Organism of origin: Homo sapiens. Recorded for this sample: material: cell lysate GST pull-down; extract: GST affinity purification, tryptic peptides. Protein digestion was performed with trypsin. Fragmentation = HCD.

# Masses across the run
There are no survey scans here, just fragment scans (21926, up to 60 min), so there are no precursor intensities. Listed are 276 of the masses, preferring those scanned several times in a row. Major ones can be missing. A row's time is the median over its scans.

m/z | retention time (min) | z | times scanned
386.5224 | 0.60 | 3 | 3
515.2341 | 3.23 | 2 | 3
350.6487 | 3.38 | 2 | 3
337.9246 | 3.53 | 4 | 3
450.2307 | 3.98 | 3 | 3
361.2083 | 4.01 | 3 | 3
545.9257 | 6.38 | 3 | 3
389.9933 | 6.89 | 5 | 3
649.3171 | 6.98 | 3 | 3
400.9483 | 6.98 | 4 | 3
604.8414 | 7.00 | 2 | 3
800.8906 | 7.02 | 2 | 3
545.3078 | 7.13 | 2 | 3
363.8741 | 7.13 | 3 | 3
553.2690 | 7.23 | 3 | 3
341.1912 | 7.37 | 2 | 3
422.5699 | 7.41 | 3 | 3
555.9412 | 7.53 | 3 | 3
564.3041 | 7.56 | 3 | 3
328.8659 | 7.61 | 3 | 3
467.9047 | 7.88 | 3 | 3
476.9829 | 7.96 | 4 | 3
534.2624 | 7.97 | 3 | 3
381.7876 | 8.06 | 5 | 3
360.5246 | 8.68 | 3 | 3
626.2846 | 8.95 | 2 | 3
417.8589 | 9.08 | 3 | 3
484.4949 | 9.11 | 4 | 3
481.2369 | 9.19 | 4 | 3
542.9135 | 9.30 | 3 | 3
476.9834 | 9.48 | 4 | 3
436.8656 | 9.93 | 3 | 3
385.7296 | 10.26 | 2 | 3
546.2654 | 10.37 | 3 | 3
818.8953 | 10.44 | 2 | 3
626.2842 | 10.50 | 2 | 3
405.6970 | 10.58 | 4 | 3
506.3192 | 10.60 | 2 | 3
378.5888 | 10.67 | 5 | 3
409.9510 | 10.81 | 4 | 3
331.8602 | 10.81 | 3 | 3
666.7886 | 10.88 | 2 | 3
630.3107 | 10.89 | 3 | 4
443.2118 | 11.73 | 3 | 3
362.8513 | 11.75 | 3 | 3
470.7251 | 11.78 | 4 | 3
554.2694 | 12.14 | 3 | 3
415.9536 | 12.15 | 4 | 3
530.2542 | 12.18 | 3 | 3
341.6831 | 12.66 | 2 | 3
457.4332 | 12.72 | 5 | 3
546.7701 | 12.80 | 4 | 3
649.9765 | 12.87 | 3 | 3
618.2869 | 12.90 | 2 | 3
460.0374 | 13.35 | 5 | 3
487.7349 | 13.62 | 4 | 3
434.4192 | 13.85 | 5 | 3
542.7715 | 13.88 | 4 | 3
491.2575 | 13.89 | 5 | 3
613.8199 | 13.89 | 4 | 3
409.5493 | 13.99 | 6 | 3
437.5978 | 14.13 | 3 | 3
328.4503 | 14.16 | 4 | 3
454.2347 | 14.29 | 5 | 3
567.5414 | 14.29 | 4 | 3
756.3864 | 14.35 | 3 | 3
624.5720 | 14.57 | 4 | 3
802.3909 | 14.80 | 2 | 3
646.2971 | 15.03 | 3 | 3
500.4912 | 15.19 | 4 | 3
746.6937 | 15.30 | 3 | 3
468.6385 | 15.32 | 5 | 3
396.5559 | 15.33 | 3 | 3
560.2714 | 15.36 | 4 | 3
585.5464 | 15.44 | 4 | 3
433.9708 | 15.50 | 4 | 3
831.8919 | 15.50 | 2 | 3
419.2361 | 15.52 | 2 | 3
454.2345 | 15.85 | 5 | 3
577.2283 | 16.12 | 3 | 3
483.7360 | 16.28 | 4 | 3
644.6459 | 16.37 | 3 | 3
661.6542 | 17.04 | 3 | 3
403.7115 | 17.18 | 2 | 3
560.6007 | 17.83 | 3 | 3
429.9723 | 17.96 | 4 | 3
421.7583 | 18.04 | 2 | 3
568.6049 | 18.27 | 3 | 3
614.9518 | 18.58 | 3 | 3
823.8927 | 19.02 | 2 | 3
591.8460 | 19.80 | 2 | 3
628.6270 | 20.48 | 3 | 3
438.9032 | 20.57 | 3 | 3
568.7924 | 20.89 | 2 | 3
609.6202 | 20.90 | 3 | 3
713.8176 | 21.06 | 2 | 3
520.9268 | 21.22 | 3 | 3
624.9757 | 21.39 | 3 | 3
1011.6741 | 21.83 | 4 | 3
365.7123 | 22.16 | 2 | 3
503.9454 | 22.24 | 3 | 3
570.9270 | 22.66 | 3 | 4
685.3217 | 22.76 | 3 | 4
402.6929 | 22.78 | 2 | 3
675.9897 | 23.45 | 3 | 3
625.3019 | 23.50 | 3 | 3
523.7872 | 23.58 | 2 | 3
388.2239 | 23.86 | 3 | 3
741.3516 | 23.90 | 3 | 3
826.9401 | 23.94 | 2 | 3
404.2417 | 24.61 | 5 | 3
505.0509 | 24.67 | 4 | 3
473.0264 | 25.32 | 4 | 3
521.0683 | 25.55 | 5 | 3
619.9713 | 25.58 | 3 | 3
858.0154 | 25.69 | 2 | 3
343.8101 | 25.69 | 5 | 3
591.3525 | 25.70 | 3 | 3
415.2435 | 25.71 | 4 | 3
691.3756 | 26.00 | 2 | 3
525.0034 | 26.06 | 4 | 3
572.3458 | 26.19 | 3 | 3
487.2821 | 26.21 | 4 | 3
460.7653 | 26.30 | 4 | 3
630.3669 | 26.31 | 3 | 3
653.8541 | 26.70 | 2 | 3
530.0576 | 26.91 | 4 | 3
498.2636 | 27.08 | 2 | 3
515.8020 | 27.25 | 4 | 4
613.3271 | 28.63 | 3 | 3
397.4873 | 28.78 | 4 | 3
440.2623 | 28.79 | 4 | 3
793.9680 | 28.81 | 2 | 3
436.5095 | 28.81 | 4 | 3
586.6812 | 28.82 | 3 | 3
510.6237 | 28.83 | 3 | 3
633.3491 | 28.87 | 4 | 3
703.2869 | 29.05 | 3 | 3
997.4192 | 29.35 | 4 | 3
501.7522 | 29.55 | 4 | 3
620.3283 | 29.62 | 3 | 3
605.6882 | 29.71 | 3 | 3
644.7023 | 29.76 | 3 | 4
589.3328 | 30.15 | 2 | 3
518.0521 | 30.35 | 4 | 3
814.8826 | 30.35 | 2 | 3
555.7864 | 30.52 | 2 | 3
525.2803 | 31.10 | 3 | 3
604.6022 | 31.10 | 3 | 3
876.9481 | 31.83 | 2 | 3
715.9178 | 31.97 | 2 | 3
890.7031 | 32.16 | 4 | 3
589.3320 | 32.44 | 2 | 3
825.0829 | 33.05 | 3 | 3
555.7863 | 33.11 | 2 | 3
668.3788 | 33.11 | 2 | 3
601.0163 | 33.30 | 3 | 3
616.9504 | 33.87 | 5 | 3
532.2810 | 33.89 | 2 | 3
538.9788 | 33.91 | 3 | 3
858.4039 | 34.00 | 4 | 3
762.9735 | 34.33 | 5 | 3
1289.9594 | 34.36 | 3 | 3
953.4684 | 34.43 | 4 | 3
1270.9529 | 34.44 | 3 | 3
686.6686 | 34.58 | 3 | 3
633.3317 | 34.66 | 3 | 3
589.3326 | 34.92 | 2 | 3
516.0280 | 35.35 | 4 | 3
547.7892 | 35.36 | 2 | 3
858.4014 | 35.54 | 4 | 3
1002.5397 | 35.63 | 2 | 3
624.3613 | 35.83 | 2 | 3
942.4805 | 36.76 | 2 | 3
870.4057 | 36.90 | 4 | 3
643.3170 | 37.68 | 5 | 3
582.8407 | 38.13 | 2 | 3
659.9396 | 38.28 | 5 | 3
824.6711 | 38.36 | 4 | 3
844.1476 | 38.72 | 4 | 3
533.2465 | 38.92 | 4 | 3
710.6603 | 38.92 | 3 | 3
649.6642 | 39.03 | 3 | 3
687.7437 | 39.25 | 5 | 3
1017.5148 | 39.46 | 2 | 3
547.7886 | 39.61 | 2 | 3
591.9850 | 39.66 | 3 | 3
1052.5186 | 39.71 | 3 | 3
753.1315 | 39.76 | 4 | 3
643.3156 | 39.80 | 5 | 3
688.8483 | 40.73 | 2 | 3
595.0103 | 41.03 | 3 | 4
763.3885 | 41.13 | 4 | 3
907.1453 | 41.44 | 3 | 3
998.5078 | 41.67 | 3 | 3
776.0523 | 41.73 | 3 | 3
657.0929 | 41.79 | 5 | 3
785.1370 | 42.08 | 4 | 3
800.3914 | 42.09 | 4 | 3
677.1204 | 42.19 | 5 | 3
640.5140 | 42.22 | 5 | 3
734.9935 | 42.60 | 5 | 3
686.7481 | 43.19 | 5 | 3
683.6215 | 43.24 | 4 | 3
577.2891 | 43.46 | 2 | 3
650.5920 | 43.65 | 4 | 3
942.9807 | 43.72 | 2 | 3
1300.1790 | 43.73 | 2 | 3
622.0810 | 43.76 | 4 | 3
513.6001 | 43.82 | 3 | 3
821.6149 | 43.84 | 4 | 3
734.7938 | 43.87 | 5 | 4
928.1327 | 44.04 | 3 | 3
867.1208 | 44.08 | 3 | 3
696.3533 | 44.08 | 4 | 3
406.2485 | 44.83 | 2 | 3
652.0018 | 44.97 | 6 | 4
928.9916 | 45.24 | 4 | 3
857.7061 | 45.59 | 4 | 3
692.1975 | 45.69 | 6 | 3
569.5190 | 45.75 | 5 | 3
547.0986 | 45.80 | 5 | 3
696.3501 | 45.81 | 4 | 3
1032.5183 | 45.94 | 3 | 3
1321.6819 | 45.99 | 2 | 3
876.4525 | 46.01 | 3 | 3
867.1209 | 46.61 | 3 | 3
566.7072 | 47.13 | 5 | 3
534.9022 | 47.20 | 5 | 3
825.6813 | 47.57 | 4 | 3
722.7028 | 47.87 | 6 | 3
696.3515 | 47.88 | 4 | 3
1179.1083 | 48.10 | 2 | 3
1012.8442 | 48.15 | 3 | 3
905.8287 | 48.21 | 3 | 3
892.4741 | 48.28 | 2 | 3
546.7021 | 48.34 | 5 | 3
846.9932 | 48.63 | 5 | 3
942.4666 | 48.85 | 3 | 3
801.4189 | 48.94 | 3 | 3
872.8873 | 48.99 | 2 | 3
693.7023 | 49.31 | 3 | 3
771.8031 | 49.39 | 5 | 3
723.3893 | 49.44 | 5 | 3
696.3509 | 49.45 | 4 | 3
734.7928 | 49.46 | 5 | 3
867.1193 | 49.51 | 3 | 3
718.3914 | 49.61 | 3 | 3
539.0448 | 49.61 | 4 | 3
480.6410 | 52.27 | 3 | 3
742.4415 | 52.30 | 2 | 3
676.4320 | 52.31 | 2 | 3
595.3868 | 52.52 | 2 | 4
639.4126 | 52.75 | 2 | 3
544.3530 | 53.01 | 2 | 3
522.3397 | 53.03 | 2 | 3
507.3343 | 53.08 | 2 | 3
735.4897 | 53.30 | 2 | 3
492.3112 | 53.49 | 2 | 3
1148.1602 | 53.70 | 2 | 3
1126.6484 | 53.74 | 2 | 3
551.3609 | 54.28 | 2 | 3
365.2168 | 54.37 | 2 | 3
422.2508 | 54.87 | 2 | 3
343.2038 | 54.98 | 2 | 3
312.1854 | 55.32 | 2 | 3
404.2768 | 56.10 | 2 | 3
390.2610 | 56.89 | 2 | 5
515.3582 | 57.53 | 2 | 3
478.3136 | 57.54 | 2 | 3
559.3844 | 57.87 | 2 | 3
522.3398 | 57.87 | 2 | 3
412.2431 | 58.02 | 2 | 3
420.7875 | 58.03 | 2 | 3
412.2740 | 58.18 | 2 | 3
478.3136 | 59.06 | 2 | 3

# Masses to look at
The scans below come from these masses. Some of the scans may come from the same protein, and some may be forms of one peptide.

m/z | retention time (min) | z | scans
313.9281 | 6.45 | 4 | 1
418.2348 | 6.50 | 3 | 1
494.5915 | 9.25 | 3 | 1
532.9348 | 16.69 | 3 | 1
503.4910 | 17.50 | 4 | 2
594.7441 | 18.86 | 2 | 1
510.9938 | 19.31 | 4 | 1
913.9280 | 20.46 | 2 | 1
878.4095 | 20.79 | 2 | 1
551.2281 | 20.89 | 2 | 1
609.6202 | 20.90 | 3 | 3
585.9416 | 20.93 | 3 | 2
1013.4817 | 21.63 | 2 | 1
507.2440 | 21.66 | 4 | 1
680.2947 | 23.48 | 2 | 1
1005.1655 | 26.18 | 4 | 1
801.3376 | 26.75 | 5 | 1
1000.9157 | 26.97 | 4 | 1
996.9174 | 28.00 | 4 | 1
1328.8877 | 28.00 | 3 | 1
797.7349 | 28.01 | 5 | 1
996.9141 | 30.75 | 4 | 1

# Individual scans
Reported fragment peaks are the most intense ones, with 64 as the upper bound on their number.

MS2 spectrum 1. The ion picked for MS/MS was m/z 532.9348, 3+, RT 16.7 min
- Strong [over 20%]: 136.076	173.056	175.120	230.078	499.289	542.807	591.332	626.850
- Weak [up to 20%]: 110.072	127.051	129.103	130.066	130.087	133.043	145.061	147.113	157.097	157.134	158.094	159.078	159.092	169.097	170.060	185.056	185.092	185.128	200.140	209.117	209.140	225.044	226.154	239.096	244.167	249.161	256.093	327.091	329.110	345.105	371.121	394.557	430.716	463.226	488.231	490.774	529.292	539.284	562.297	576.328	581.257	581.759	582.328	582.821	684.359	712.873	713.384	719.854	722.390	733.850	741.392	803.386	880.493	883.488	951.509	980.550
What each peak is: 145.061 a2, 157.097 internal PS-CO, 158.094 y1-NH3, 159.092 imm W, 169.097 internal AP, 173.056 b2, 175.120 y1, 185.092 internal PS, 230.078 b3, 327.091 b4-H2O, 345.105 b4, 490.774 y8-NH3^2, 499.289 y8^2, 529.292 y4, 542.807 y9^2, 582.328 y10-H2O^2, 582.821 y10-NH3^2, 591.332 y10^2, 626.850 y11^2, 684.359 y12^2, 712.873 y13^2, 741.392 y14^2, 883.488 y7-NH3, 980.550 y8-NH3
Peptide matches:
#1 DGGDAPSPSKRPWAR [0.99]
Protein: Prolyl hydroxylase EGLN2 (EGLN2, Q96KS0)

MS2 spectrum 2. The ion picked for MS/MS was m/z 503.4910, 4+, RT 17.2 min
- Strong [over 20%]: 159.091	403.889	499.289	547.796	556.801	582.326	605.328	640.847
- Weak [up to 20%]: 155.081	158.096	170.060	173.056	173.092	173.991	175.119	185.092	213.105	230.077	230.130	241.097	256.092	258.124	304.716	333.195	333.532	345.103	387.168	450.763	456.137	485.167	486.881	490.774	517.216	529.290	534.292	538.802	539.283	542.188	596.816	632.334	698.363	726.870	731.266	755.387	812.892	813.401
Against scan 1, the neutral mass is about 414.15 Da heavier. The peaks in common include that scan's y1, y4 and y8^2.
What each peak is: 159.091 imm W, 173.056 internal DG, 175.119 y1, 185.092 internal PS, 230.077 internal DGG, 230.130 a2, 258.124 b2, 333.195 y8^3, 333.532 y8^3 M+1, 345.103 internal DGGD, 387.168 b3, 403.889 y10^3, 450.763 y7^2, 490.774 y8-NH3^2, 499.289 y8^2, 529.290 y4, 547.796 y9-H2O^2, 556.801 y9^2, 596.816 y10-NH3^2, 605.328 y10^2, 632.334 y11-NH3^2, 640.847 y11^2, 698.363 y12^2, 726.870 y13^2, 731.266 b7, 755.387 y14^2, 812.892 y15^2, 813.401 y15^2 M+1
Peptide matches:
#1 WAEDGGDAPS(+27.99)PSKRPWAR [0.90]
Protein: Prolyl hydroxylase EGLN2 (EGLN2, Q96KS0)

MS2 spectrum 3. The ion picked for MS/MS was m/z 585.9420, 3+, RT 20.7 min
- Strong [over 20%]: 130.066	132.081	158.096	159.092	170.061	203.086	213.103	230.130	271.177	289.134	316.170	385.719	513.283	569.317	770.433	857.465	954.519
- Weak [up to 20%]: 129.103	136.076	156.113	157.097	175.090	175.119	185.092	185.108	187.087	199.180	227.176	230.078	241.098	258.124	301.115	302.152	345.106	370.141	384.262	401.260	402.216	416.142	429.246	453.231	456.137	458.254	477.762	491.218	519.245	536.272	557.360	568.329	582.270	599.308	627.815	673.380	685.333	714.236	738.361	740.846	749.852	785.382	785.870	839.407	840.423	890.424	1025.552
Relative to scan 2, this peptide measures about 255.13 Da lighter. Recurring here: that scan's b2. Shifted by that mass, divided by the ion's charge: scan 2's y10^2 to 477.762 (y8^2 here), y11^2 to 513.283 (y9^2 here), y13^2 to 599.308 (y11^2 here), y14^2 to 627.815 (y12^2 here), y15^2 to 685.333 (y13^2 here).
What each peak is: 157.097 internal PS-CO, 159.092 imm W, 185.092 internal PS, 187.087 y1-H2O, 230.078 internal DGG, 230.130 a2, 258.124 b2, 301.115 internal GGDA, 302.152 y2, 345.106 internal DGGD, 385.719 y6^2, 458.254 y3, 477.762 y8^2, 513.283 y9^2, 569.317 y4-NH3, 599.308 y11^2, 627.815 y12^2, 673.380 y5, 685.333 y13^2, 740.846 y14-H2O^2, 749.852 y14^2, 770.433 y6, 785.382 y15^2, 857.465 y7, 954.519 y8, 1025.552 y9
Peptide matches:
#1 WAEDGGDAPSPSKRPW [0.99]
Protein: Prolyl hydroxylase EGLN2 (EGLN2, Q96KS0)

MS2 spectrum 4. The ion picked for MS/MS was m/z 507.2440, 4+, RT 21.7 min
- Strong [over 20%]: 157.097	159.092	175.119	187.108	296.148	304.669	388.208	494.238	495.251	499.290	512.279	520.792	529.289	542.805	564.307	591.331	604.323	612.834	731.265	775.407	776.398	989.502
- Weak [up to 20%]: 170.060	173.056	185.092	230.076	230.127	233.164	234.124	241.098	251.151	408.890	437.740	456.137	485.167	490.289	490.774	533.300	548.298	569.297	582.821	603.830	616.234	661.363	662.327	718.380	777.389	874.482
What each peak is: 159.092 imm W, 175.119 y1, 230.076 internal DGG, 230.127 a2, 408.890 y10^3, 512.279 y8-NH3^2, 520.792 y8^2, 529.289 y4, 564.307 y9^2, 603.830 y10-H2O^2, 604.323 y10-NH3^2, 612.834 y10^2, 616.234 b6, 731.265 b7
Peptide matches:
#1 WAEDGGDAPSPSK(+43.01)RPWAR [0.35]
Protein: Prolyl hydroxylase EGLN2 (EGLN2, Q96KS0), if the peptide is right

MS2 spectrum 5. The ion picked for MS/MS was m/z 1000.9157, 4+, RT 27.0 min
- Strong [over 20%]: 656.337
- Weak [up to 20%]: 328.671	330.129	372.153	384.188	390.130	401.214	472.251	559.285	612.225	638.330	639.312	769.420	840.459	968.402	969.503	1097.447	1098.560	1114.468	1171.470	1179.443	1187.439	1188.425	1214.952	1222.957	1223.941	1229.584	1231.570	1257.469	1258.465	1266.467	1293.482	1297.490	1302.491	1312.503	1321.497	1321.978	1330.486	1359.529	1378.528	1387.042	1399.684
What each peak is: 328.671 y6^2, 330.129 internal EAE, 372.153 internal ENQ, 384.188 y3-NH3, 401.214 y3, 472.251 y4, 559.285 y5, 612.225 b5, 638.330 y6-H2O, 639.312 y6-NH3, 656.337 y6, 769.420 y7, 840.459 y8, 968.402 b8, 969.503 y9, 1097.447 b9, 1293.482 b25^2, 1321.978 b26^2, 1378.528 b27^2, 1387.042 y27-NH3^2
Peptide matches:
#1 (-17.03)-QENQEAEREGGM(+15.99)SC(+57.02)SC(+57.02)SSGSGEASAGLM(+15.99)EEALPSAPER [0.90]
Protein: Prolyl hydroxylase EGLN2 (EGLN2, Q96KS0)

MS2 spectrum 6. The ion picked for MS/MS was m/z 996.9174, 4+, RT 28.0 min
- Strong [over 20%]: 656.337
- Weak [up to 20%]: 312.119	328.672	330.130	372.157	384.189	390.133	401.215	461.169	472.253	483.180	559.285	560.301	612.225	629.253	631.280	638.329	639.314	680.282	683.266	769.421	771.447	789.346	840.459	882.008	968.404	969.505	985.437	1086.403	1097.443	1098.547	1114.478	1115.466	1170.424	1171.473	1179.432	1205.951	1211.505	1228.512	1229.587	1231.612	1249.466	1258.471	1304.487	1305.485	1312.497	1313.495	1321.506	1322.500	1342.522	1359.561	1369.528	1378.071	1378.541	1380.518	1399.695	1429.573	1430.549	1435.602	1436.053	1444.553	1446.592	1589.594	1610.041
Against scan 5, the neutral mass is about 15.99 Da lighter. The peaks in common include that scan's y3, y4, y5, y6, y6^2, y7, y8 and y9.
What each peak is: 312.119 internal EAE-H2O, 328.672 y6^2, 330.130 internal EAE, 384.189 y3-NH3, 390.133 internal MEE, 401.215 y3, 461.169 internal MEEA, 472.253 y4, 483.180 b4, 559.285 y5, 612.225 b5, 638.329 y6-H2O, 639.314 y6-NH3, 656.337 y6, 683.266 b6, 769.421 y7, 840.459 y8, 968.404 b8, 969.505 y9, 1097.443 b9, 1098.547 y10, 1170.424 b22-NH3^2, 1211.505 b11, 1229.587 y11, 1369.528 b27-H2O^2, 1378.541 b27^2, 1399.695 y13, 1435.602 y29-H2O^2
Peptide matches:
#1 (-17.03)-QENQEAEREGGM(+15.99)SC(+57.02)SC(+57.02)SSGSGEASAGLMEEALPSAPER [0.70]
#2 (-17.03)-QENQEAEREGGMSC(+57.02)SC(+57.02)SSGSGEASAGLM(+15.99)EEALPSAPER [0.20]
Same sequence; the site is what is uncertain.
Protein: Prolyl hydroxylase EGLN2 (EGLN2, Q96KS0)

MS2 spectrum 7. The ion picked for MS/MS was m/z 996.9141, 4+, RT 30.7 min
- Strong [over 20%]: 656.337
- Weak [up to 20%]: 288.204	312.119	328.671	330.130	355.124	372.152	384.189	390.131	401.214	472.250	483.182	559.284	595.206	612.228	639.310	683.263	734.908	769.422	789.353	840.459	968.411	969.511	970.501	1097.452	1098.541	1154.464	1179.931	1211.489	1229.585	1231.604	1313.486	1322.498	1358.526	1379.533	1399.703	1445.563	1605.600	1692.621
Relative to scan 5, this peptide measures about 16.01 Da lighter. Recurring here: that scan's y3, y4, y5, y6, y6^2, y7, y8 and y9.
What each peak is: 312.119 internal EAE-H2O, 328.671 y6^2, 330.130 internal EAE, 355.124 b3, 372.152 internal ENQ, 384.189 y3-NH3, 390.131 internal MEE, 401.214 y3, 472.250 y4, 483.182 b4, 559.284 y5, 595.206 b5-NH3, 612.228 b5, 639.310 y6-NH3, 656.337 y6, 683.263 b6, 769.422 y7, 840.459 y8, 968.411 b8, 969.511 y9, 1097.452 b9, 1098.541 y10, 1154.464 b10, 1211.489 b11, 1229.585 y11, 1313.486 b26-NH3^2, 1358.526 b12, 1399.703 y13, 1445.563 b13, 1605.600 b14, 1692.621 b15
Peptide matches:
#1 (-17.03)-QENQEAEREGGM(+15.99)SC(+57.02)SC(+57.02)SSGSGEASAGLMEEALPSAPER [0.99]
Protein: Prolyl hydroxylase EGLN2 (EGLN2, Q96KS0)

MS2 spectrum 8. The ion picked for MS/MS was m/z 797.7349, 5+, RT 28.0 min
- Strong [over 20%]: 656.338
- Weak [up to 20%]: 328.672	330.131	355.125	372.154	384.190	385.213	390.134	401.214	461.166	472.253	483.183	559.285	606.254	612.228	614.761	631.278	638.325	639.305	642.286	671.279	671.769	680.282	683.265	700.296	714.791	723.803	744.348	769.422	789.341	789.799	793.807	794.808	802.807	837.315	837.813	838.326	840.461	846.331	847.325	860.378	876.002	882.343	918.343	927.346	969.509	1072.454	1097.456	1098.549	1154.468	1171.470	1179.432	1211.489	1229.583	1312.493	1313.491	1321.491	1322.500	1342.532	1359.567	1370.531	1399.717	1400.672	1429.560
Same neutral mass as scan 7, in a different charge state, but 3 min earlier. A modification may sit on another residue here, which would move the fragments between the two sites. Shared peaks include that scan's y4, y5, y6, y6^2, y7, y8, y9 and y10.
What each peak is: 328.672 y6^2, 330.131 internal EAE, 355.125 b3, 372.154 internal ENQ, 384.190 y3-NH3, 385.213 y7^2, 401.214 y3, 472.253 y4, 483.183 b4, 559.285 y5, 606.254 b11^2, 612.228 b5, 638.325 y6-H2O, 639.305 y6-NH3, 656.338 y6, 671.769 b12^2, 683.265 b6, 769.422 y7, 840.461 y8, 969.509 y9, 1097.456 b9, 1098.549 y10, 1154.468 b10, 1211.489 b11, 1342.532 b12, 1370.531 b27^2, 1429.560 b13
Peptide matches:
#1 (-17.03)-QENQEAEREGGMSC(+57.02)SC(+57.02)SSGSGEASAGLM(+15.99)EEALPSAPER [0.80]
#2 (-17.03)-QENQEAEREGGM(+15.99)SC(+57.02)SC(+57.02)SSGSGEASAGLMEEALPSAPER [0.10]
Same sequence; the site is what is uncertain.
Protein: Prolyl hydroxylase EGLN2 (EGLN2, Q96KS0)

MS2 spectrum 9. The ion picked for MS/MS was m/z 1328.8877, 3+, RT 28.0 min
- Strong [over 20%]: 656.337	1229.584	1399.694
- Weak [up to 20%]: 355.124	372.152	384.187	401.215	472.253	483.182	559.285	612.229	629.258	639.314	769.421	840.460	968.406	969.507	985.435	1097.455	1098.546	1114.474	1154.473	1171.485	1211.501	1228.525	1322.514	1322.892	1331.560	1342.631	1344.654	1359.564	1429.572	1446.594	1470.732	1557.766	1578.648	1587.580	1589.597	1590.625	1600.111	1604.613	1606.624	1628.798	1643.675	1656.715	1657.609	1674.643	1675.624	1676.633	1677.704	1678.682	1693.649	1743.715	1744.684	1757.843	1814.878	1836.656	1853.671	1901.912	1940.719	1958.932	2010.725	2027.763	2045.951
The same neutral mass as scan 7, at another charge, but 3 min earlier. The peaks in common include that scan's y5, y6, y7, y8, y9, y10, y11 and y13.
What each peak is: 355.124 b3, 372.152 internal ENQ, 384.187 y3-NH3, 401.215 y3, 472.253 y4, 483.182 b4, 559.285 y5, 612.229 b5, 639.314 y6-NH3, 656.337 y6, 769.421 y7, 840.460 y8, 968.406 b8, 969.507 y9, 1097.455 b9, 1098.546 y10, 1154.473 b10, 1211.501 b11, 1229.584 y11, 1322.892 parent-H2O^3, 1399.694 y13, 1470.732 y14, 1557.766 y15, 1578.648 y31-NH3^2, 1587.580 b14-H2O, 1600.111 b31-NH3^2, 1628.798 y16, 1678.682 y33-NH3^2, 1757.843 y17, 1814.878 y18, 1901.912 y19, 1958.932 y20, 2045.951 y21
Peptide matches:
#1 (-17.03)-QENQEAEREGGM(+15.99)SC(+57.02)SC(+57.02)SSGSGEASAGLMEEALPSAPER [0.90]
Protein: Prolyl hydroxylase EGLN2 (EGLN2, Q96KS0)

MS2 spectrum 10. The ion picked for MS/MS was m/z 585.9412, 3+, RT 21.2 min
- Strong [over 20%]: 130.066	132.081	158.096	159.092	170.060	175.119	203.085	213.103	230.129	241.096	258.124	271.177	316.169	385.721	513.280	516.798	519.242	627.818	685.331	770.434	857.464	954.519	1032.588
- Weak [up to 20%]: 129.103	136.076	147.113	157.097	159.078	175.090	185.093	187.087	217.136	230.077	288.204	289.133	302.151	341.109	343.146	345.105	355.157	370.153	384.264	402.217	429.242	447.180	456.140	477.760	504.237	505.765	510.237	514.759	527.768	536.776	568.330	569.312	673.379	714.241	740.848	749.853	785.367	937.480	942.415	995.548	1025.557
Same precursor as scan 3. Shared peaks include scan 3's y8, y8^2, y9, y9^2, y12^2, y13^2, y14^2 and y15^2.
What each peak is: 157.097 internal PS-CO, 159.092 imm W, 185.093 internal PS, 187.087 y1-H2O, 230.077 internal DGG, 230.129 a2, 258.124 b2, 302.151 y2, 345.105 internal DGGD, 385.721 y6^2, 477.760 y8^2, 513.280 y9^2, 627.818 y12^2, 673.379 y5, 685.331 y13^2, 740.848 y14-H2O^2, 749.853 y14^2, 770.434 y6, 785.367 y15^2, 857.464 y7, 954.519 y8, 1025.557 y9
Peptide matches:
#1 WAEDGGDAPSPSKRPW [0.99]
Protein: Prolyl hydroxylase EGLN2 (EGLN2, Q96KS0)

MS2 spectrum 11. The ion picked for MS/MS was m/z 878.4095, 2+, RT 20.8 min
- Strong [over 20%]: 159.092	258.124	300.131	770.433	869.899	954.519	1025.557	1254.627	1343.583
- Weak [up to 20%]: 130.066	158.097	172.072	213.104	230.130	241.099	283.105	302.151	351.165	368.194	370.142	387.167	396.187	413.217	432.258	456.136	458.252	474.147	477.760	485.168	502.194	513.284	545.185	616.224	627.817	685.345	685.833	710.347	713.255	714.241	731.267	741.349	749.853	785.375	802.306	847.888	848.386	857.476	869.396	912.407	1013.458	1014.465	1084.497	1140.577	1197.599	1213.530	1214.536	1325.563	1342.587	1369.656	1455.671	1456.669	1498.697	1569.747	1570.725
Same neutral mass as scan 3, in a different charge state and at about the same time. Recurring here: scan 3's y7, y8, y8^2, y9, y9^2, y12^2, y14^2 and y15^2.
What each peak is: 159.092 imm W, 230.130 a2, 258.124 b2, 302.151 y2, 387.167 b3, 458.252 y3, 477.760 y8^2, 502.194 b4, 513.284 y9^2, 627.817 y12^2, 713.255 b7-H2O, 731.267 b7, 741.349 y14-NH3^2, 749.853 y14^2, 770.433 y6, 785.375 y15^2, 802.306 b8, 857.476 y7, 869.396 parent-H2O^2, 869.899 parent-NH3^2, 954.519 y8, 1025.557 y9, 1140.577 y10, 1197.599 y11, 1254.627 y12, 1369.656 y13, 1498.697 y14, 1569.747 y15
Peptide matches:
#1 WAEDGGDAPSPSKRPW [0.99]
Protein: Prolyl hydroxylase EGLN2 (EGLN2, Q96KS0)

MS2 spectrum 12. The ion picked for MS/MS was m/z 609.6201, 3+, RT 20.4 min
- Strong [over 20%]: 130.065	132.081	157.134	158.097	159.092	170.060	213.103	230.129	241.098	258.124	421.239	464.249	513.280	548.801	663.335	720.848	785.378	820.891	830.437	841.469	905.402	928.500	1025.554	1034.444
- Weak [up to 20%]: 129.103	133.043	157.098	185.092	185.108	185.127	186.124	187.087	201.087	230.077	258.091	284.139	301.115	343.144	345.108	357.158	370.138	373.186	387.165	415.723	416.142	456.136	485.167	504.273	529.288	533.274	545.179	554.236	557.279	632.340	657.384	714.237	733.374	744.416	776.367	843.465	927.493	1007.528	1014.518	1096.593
Relative to scan 11, this peptide measures about 71.03 Da heavier. The peaks in common include scan 11's b2 and b3. Shifted by that mass: that scan's y2 to 373.186 (y3 here), y3 to 529.288 (y4 here), y6 to 841.469 (y7 here), y7 to 928.500 (y8 here), y8 to 1025.554 (y9 here).
What each peak is: 157.098 internal PS-CO, 159.092 imm W, 185.092 internal PS, 201.087 internal AE, 230.077 internal DGG, 230.129 a2, 258.124 b2, 284.139 internal PW, 301.115 internal GGDA, 373.186 y3, 387.165 b3, 421.239 y7^2, 504.273 y9-H2O^2, 513.280 y9^2, 529.288 y4, 548.801 y10^2, 657.384 y5, 663.335 y13^2, 720.848 y14^2, 744.416 y6, 776.367 b15^2, 820.891 y16^2, 841.469 y7, 928.500 y8, 1025.554 y9, 1096.593 y10
Peptide matches:
#1 WAEDGGDAPSPSKRPWA [0.99]
Protein: Prolyl hydroxylase EGLN2 (EGLN2, Q96KS0)

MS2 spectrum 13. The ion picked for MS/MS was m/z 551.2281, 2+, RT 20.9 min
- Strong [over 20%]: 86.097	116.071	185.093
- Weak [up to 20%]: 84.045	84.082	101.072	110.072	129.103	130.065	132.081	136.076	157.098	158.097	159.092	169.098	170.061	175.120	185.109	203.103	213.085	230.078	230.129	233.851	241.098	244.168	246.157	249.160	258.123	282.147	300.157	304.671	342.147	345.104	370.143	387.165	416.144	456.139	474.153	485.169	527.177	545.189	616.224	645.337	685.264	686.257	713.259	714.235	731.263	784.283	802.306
Against scan 10, this peptide measures about 654.36 Da lighter. Recurring here: scan 10's b2. Moved by the same mass: scan 10's y6 to 116.071 (y1 here), y7 to 203.103 (y2 here), y8 to 300.157 (y3 here).
What each peak is: 84.045 imm E-H2O, 116.071 y1, 159.092 imm W, 169.098 internal AP, 185.093 y2-H2O, 203.103 y2, 230.078 internal DGG, 230.129 a2, 258.123 b2, 282.147 y3-H2O, 300.157 y3, 345.104 internal DGGD, 387.165 b3, 713.259 b7-H2O, 731.263 b7, 784.283 b8-H2O, 802.306 b8
Peptide matches:
#1 WAEDGGDAPSP [0.99]
Protein: Prolyl hydroxylase EGLN2 (EGLN2, Q96KS0)

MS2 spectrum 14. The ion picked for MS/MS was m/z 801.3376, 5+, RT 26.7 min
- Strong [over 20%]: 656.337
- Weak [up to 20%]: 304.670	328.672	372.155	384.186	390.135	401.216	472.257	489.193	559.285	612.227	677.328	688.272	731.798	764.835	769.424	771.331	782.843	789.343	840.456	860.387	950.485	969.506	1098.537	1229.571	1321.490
What each peak is: 328.672 y6^2, 372.155 b3, 384.186 y3-NH3, 390.135 internal MEE, 401.216 y3, 472.257 y4, 559.285 y5, 612.227 b5-NH3, 656.337 y6, 688.272 b12^2, 731.798 b13^2, 769.424 y7, 840.456 y8, 969.506 y9, 1098.537 y10, 1229.571 y11, 1321.490 b26-H2O^2
Peptide matches:
#1 QENQEAEREGGM(+15.99)SC(+57.02)SC(+57.02)SSGSGEASAGLMEEALPSAPER as its M+1 isotope [0.85]
Protein: Prolyl hydroxylase EGLN2 (EGLN2, Q96KS0)

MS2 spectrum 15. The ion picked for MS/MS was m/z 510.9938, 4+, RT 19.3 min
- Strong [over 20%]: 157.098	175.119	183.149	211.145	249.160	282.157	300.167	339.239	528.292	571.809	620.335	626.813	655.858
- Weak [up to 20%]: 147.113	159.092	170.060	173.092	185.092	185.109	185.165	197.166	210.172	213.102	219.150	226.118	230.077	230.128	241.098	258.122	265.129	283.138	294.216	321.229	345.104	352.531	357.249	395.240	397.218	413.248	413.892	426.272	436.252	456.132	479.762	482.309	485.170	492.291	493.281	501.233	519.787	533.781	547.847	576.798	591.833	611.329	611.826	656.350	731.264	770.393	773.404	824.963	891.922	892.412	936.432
Relative to scan 2, the neutral mass is about 30.01 Da heavier. Shared peaks include that scan's b2, b7 and y1. Moved by the same mass, divided by the ion's charge: scan 2's y9^2 to 571.809, y10^2 to 620.335, y10^3 to 413.892, y11^2 to 655.858, y14^2 to 770.393.
What each peak is: 157.098 internal PS-CO, 159.092 imm W, 175.119 y1, 185.092 internal PS, 230.077 internal DGG, 230.128 a2, 258.122 b2, 345.104 internal DGGD, 352.531 y8^3, 413.892 y10^3, 436.252 y6^2, 479.762 y7^2, 528.292 y8^2, 571.809 y9^2, 611.329 y10-H2O^2, 611.826 y10-NH3^2, 620.335 y10^2, 655.858 y11^2, 731.264 b7, 770.393 y14^2
Peptide matches:
#1 WAEDGGDAPSPSK(+58.01)RPWAR [0.70]
Protein: Prolyl hydroxylase EGLN2 (EGLN2, Q96KS0), if the peptide is right

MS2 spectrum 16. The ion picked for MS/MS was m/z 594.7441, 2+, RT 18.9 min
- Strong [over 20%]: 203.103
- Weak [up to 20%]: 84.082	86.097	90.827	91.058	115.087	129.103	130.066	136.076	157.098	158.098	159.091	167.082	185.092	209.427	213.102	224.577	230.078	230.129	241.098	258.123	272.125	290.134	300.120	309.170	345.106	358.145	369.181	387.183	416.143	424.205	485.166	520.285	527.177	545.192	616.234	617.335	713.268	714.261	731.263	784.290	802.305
Relative to scan 13, this peptide measures about 87.03 Da heavier. Recurring here: that scan's b2, b7 and b8. Shifted by that mass: that scan's y1 to 203.103 (y2 here), y2 to 290.134 (y3 here), y3 to 387.183 (y4 here).
What each peak is: 159.091 imm W, 185.092 y2-H2O, 203.103 y2, 230.078 internal DGG, 230.129 a2, 258.123 b2, 272.125 y3-H2O, 290.134 y3, 345.106 internal DGGD, 369.181 y4-H2O, 387.183 y4, 616.234 b6, 731.263 b7, 784.290 b8-H2O, 802.305 b8
Peptide matches:
#1 WAEDGGDAPSPS [0.99]
Protein: Prolyl hydroxylase EGLN2 (EGLN2, Q96KS0)

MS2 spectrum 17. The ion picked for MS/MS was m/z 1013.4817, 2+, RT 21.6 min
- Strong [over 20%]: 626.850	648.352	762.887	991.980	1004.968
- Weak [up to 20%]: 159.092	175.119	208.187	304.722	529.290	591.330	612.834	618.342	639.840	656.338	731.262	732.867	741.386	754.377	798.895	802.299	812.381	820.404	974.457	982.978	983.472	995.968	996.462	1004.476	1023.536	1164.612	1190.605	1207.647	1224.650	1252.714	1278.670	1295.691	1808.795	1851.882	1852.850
What each peak is: 159.092 imm W, 175.119 y1, 529.290 y4, 612.834 y10^2, 639.840 y11-NH3^2, 648.352 y11^2, 731.262 b7, 754.377 y14-NH3^2, 762.887 y14^2, 802.299 b8, 820.404 y15^2, 1004.476 parent-H2O^2, 1004.968 parent-NH3^2, 1224.650 y10, 1278.670 y11-NH3, 1295.691 y11
Peptide matches:
#1 WAEDGGDAPSPSK(+43.01)RPWAR [0.35]
Protein: Prolyl hydroxylase EGLN2 (EGLN2, Q96KS0), if the peptide is right

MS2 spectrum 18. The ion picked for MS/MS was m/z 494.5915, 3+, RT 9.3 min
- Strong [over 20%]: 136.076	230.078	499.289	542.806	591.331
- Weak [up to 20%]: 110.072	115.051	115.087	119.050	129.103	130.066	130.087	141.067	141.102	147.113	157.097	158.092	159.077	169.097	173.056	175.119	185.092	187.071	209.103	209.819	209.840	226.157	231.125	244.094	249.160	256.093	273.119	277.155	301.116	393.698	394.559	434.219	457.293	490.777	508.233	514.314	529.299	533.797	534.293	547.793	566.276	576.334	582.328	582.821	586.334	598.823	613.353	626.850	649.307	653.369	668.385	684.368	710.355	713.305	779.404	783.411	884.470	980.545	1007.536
Against scan 1, the neutral mass is about 115.03 Da lighter. Shared peaks include scan 1's y1, y8^2, y9^2, y10^2, y11^2 and y12^2. Moved by the same mass: scan 1's b3 to 115.051 (b2 here), b4 to 230.078 (b3 here).
What each peak is: 115.051 b2, 141.102 internal AP-CO, 157.097 internal PS-CO, 158.092 y1-NH3, 159.077 internal DA-CO, 169.097 internal AP, 173.056 internal GD, 175.119 y1, 185.092 internal PS, 187.071 internal DA, 230.078 b3, 244.094 internal GDA, 273.119 a4, 301.116 b4, 490.777 y8-NH3^2, 499.289 y8^2, 533.797 y9-H2O^2, 534.293 y9-NH3^2, 542.806 y9^2, 582.328 y10-H2O^2, 582.821 y10-NH3^2, 591.331 y10^2, 626.850 y11^2, 684.368 y12^2, 980.545 y8-NH3
Peptide matches:
#1 GGDAPSPSKRPWAR [0.99]
Protein: Prolyl hydroxylase EGLN2 (EGLN2, Q96KS0)

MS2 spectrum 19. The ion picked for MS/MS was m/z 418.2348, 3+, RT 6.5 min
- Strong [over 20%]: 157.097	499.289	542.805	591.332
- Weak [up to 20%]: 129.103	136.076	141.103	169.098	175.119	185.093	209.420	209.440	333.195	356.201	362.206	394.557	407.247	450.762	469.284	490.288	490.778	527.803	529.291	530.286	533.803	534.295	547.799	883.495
Relative to scan 18, the neutral mass is about 229.07 Da lighter. The peaks in common include scan 18's y1, y8^2, y9^2 and y10^2.
What each peak is: 141.103 a2, 157.097 internal PS-CO, 169.098 b2, 175.119 y1, 185.093 internal PS, 333.195 y8^3, 362.206 y9^3, 394.557 y10^3, 407.247 y6^2, 450.762 y7^2, 490.288 y8-H2O^2, 490.778 y8-NH3^2, 499.289 y8^2, 529.291 y4, 533.803 y9-H2O^2, 534.295 y9-NH3^2, 542.805 y9^2, 591.332 y10^2, 883.495 y7-NH3
Peptide matches:
#1 APSPSKRPWAR [0.99]
Protein: Prolyl hydroxylase EGLN2 (EGLN2, Q96KS0)

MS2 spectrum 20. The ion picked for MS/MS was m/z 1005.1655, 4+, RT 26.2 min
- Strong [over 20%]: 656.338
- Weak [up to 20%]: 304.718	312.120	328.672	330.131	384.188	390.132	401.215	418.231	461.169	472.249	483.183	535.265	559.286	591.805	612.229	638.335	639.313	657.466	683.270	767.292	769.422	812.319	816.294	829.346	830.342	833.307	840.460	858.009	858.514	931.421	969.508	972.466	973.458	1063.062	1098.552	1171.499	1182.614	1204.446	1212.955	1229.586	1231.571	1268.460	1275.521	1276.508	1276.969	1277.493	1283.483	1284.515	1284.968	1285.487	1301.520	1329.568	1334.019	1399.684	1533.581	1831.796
Relative to scan 5, the neutral mass is about 17.00 Da heavier. The peaks in common include scan 5's y3, y4, y5, y6, y6^2, y7, y8 and y9.
What each peak is: 312.120 internal EAE-H2O, 328.672 y6^2, 330.131 internal EAE, 384.188 y3-NH3, 401.215 y3, 472.249 y4, 483.183 b4-NH3, 559.286 y5, 612.229 b5-NH3, 639.313 y6-NH3, 656.338 y6, 683.270 b6-NH3, 769.422 y7, 840.460 y8, 969.508 y9, 1098.552 y10, 1171.499 b10
Peptide matches:
#1 QENQEAEREGGM(+15.99)SC(+57.02)SC(+57.02)SSGSGEASAGLM(+15.99)EEALPSAPER [0.90]
Protein: Prolyl hydroxylase EGLN2 (EGLN2, Q96KS0)

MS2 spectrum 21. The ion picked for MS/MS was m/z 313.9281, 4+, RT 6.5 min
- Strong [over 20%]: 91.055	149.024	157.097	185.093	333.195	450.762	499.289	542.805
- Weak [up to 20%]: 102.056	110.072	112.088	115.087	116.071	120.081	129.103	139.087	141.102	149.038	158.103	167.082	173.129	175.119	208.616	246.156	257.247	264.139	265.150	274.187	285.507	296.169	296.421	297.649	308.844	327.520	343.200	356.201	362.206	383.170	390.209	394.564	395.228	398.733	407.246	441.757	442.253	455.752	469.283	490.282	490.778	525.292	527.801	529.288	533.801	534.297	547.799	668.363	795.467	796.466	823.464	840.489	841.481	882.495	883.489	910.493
The same neutral mass as scan 19, at another charge and at about the same time. Recurring here: that scan's y1, y4, y6^2, y7^2, y8^2, y8^3, y9^2 and y9^3.
What each peak is: 112.088 imm R-NH3, 141.102 a2, 157.097 internal PS-CO, 158.103 internal PS-CO M+1, 167.082 internal PS-H2O, 175.119 y1, 185.093 internal PS, 246.156 y2, 265.150 y4^2, 296.169 y10^4, 296.421 y10^4 M+1, 333.195 y8^3, 343.200 y5^2, 362.206 y9^3, 398.733 y6-NH3^2, 407.246 y6^2, 441.757 y7-H2O^2, 442.253 y7-NH3^2, 450.762 y7^2, 490.282 y8-H2O^2, 490.778 y8-NH3^2, 499.289 y8^2, 529.288 y4, 533.801 y9-H2O^2, 534.297 y9-NH3^2, 542.805 y9^2, 668.363 y5-NH3, 796.466 y6-NH3, 883.489 y7-NH3
Peptide matches:
#1 APSPSKRPWAR [0.99]
Protein: Prolyl hydroxylase EGLN2 (EGLN2, Q96KS0)

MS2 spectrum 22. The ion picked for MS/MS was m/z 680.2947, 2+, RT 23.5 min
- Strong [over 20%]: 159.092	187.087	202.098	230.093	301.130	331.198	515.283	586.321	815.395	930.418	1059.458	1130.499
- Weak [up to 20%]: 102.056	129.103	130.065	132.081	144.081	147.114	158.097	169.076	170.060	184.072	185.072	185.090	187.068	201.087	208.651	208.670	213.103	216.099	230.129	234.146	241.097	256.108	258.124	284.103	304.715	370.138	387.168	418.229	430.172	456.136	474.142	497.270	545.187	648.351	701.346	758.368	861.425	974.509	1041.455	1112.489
What each peak is: 102.056 imm E, 129.103 y1-H2O, 147.114 y1, 159.092 imm W, 185.090 internal PS, 201.087 internal AE, 202.098 a1, 230.093 b1, 234.146 y2, 301.130 b2, 331.198 y3, 418.229 y4, 430.172 b3, 497.270 y5-H2O, 515.283 y5, 586.321 y6, 701.346 y7, 758.368 y8, 815.395 y9, 930.418 y10, 1041.455 y11-H2O, 1059.458 y11, 1112.489 y12-H2O, 1130.499 y12
Peptide matches:
#1 (+43.01)-WAEDGGDAPSPSK [0.80]
Protein: Prolyl hydroxylase EGLN2 (EGLN2, Q96KS0), if the peptide is right

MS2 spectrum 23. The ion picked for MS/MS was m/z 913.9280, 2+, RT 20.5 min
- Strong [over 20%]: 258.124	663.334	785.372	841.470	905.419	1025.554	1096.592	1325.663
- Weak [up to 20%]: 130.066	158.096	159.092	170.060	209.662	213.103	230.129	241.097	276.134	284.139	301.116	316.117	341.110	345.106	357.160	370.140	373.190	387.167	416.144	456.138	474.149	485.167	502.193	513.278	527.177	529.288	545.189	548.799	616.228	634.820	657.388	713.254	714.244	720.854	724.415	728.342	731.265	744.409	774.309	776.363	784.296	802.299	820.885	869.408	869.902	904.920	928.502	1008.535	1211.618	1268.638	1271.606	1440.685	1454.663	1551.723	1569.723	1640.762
The same neutral mass as scan 12, at another charge and at about the same time. Shared peaks include that scan's y8, y9, y9^2, y10, y10^2, y13^2, y14^2 and y16^2.
What each peak is: 159.092 imm W, 230.129 a2, 258.124 b2, 276.134 y2, 284.139 internal PW, 301.116 internal GGDA, 316.117 internal AED, 345.106 internal DGGD, 373.190 y3, 387.167 b3, 502.193 b4, 513.278 y9^2, 529.288 y4, 548.799 y10^2, 616.228 b6, 634.820 y12^2, 657.388 y5, 663.334 y13^2, 713.254 b7-H2O, 720.854 y14^2, 731.265 b7, 744.409 y6, 774.309 a8, 776.363 b15^2, 784.296 b8-H2O, 785.372 y15^2, 802.299 b8, 820.885 y16^2, 841.470 y7, 869.408 b16^2, 869.902 b16^2 M+1, 904.920 parent-H2O^2, 905.419 parent-NH3^2, 928.502 y8, 1008.535 y9-NH3, 1025.554 y9, 1096.592 y10, 1211.618 y11, 1268.638 y12, 1325.663 y13, 1440.685 y14, 1454.663 b14, 1551.723 b15, 1569.723 y15, 1640.762 y16
Peptide matches:
#1 WAEDGGDAPSPSKRPWA [0.99]
Protein: Prolyl hydroxylase EGLN2 (EGLN2, Q96KS0)

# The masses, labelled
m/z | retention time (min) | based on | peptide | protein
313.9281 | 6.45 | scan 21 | APSPSKRPWAR | EGLN2
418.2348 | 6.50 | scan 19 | APSPSKRPWAR | EGLN2
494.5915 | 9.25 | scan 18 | GGDAPSPSKRPWAR | EGLN2
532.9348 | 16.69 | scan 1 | DGGDAPSPSKRPWAR | EGLN2
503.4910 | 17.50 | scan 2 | WAEDGGDAPS(+27.99)PSKRPWAR | EGLN2
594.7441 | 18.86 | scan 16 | WAEDGGDAPSPS | EGLN2
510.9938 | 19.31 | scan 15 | WAEDGGDAPSPSK(+58.01)RPWAR (uncertain) | EGLN2, if the peptide is right
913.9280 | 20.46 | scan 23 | WAEDGGDAPSPSKRPWA | EGLN2
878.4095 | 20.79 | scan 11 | WAEDGGDAPSPSKRPW | EGLN2
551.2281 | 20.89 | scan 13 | WAEDGGDAPSP | EGLN2
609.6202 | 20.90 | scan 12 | WAEDGGDAPSPSKRPWA | EGLN2
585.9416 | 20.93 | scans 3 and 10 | WAEDGGDAPSPSKRPW | EGLN2
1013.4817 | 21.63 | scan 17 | WAEDGGDAPSPSK(+43.01)RPWAR (only a guess) | EGLN2, if the peptide is right
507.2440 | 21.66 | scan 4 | WAEDGGDAPSPSK(+43.01)RPWAR (only a guess) | EGLN2, if the peptide is right
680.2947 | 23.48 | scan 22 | (+43.01)-WAEDGGDAPSPSK (uncertain) | EGLN2, if the peptide is right
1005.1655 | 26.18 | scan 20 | QENQEAEREGGM(+15.99)SC(+57.02)SC(+57.02)SSGSGEASAGLM(+15.99)EEALPSAPER | EGLN2
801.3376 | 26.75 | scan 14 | QENQEAEREGGM(+15.99)SC(+57.02)SC(+57.02)SSGSGEASAGLMEEALPSAPER as its M+1 isotope | EGLN2
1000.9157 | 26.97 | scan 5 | (-17.03)-QENQEAEREGGM(+15.99)SC(+57.02)SC(+57.02)SSGSGEASAGLM(+15.99)EEALPSAPER | EGLN2
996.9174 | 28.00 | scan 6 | (-17.03)-QENQEAEREGGM(+15.99)SC(+57.02)SC(+57.02)SSGSGEASAGLMEEALPSAPER (site uncertain) | EGLN2
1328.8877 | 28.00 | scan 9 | (-17.03)-QENQEAEREGGM(+15.99)SC(+57.02)SC(+57.02)SSGSGEASAGLMEEALPSAPER | EGLN2
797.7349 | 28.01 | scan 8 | (-17.03)-QENQEAEREGGMSC(+57.02)SC(+57.02)SSGSGEASAGLM(+15.99)EEALPSAPER (site uncertain) | EGLN2
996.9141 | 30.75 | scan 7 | (-17.03)-QENQEAEREGGM(+15.99)SC(+57.02)SC(+57.02)SSGSGEASAGLMEEALPSAPER | EGLN2

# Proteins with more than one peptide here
- Scans 1, 2, 3, 5, 6, 7, 8, 9, 10, 11, 12, 13, 14, 16, 18, 19, 20, 21 and 23: 9 peptides of Prolyl hydroxylase EGLN2 (EGLN2, Q96KS0). These scans cover residues 121-176 of its 407 residues. Scans 4, 15, 17 and 22 may belong here too.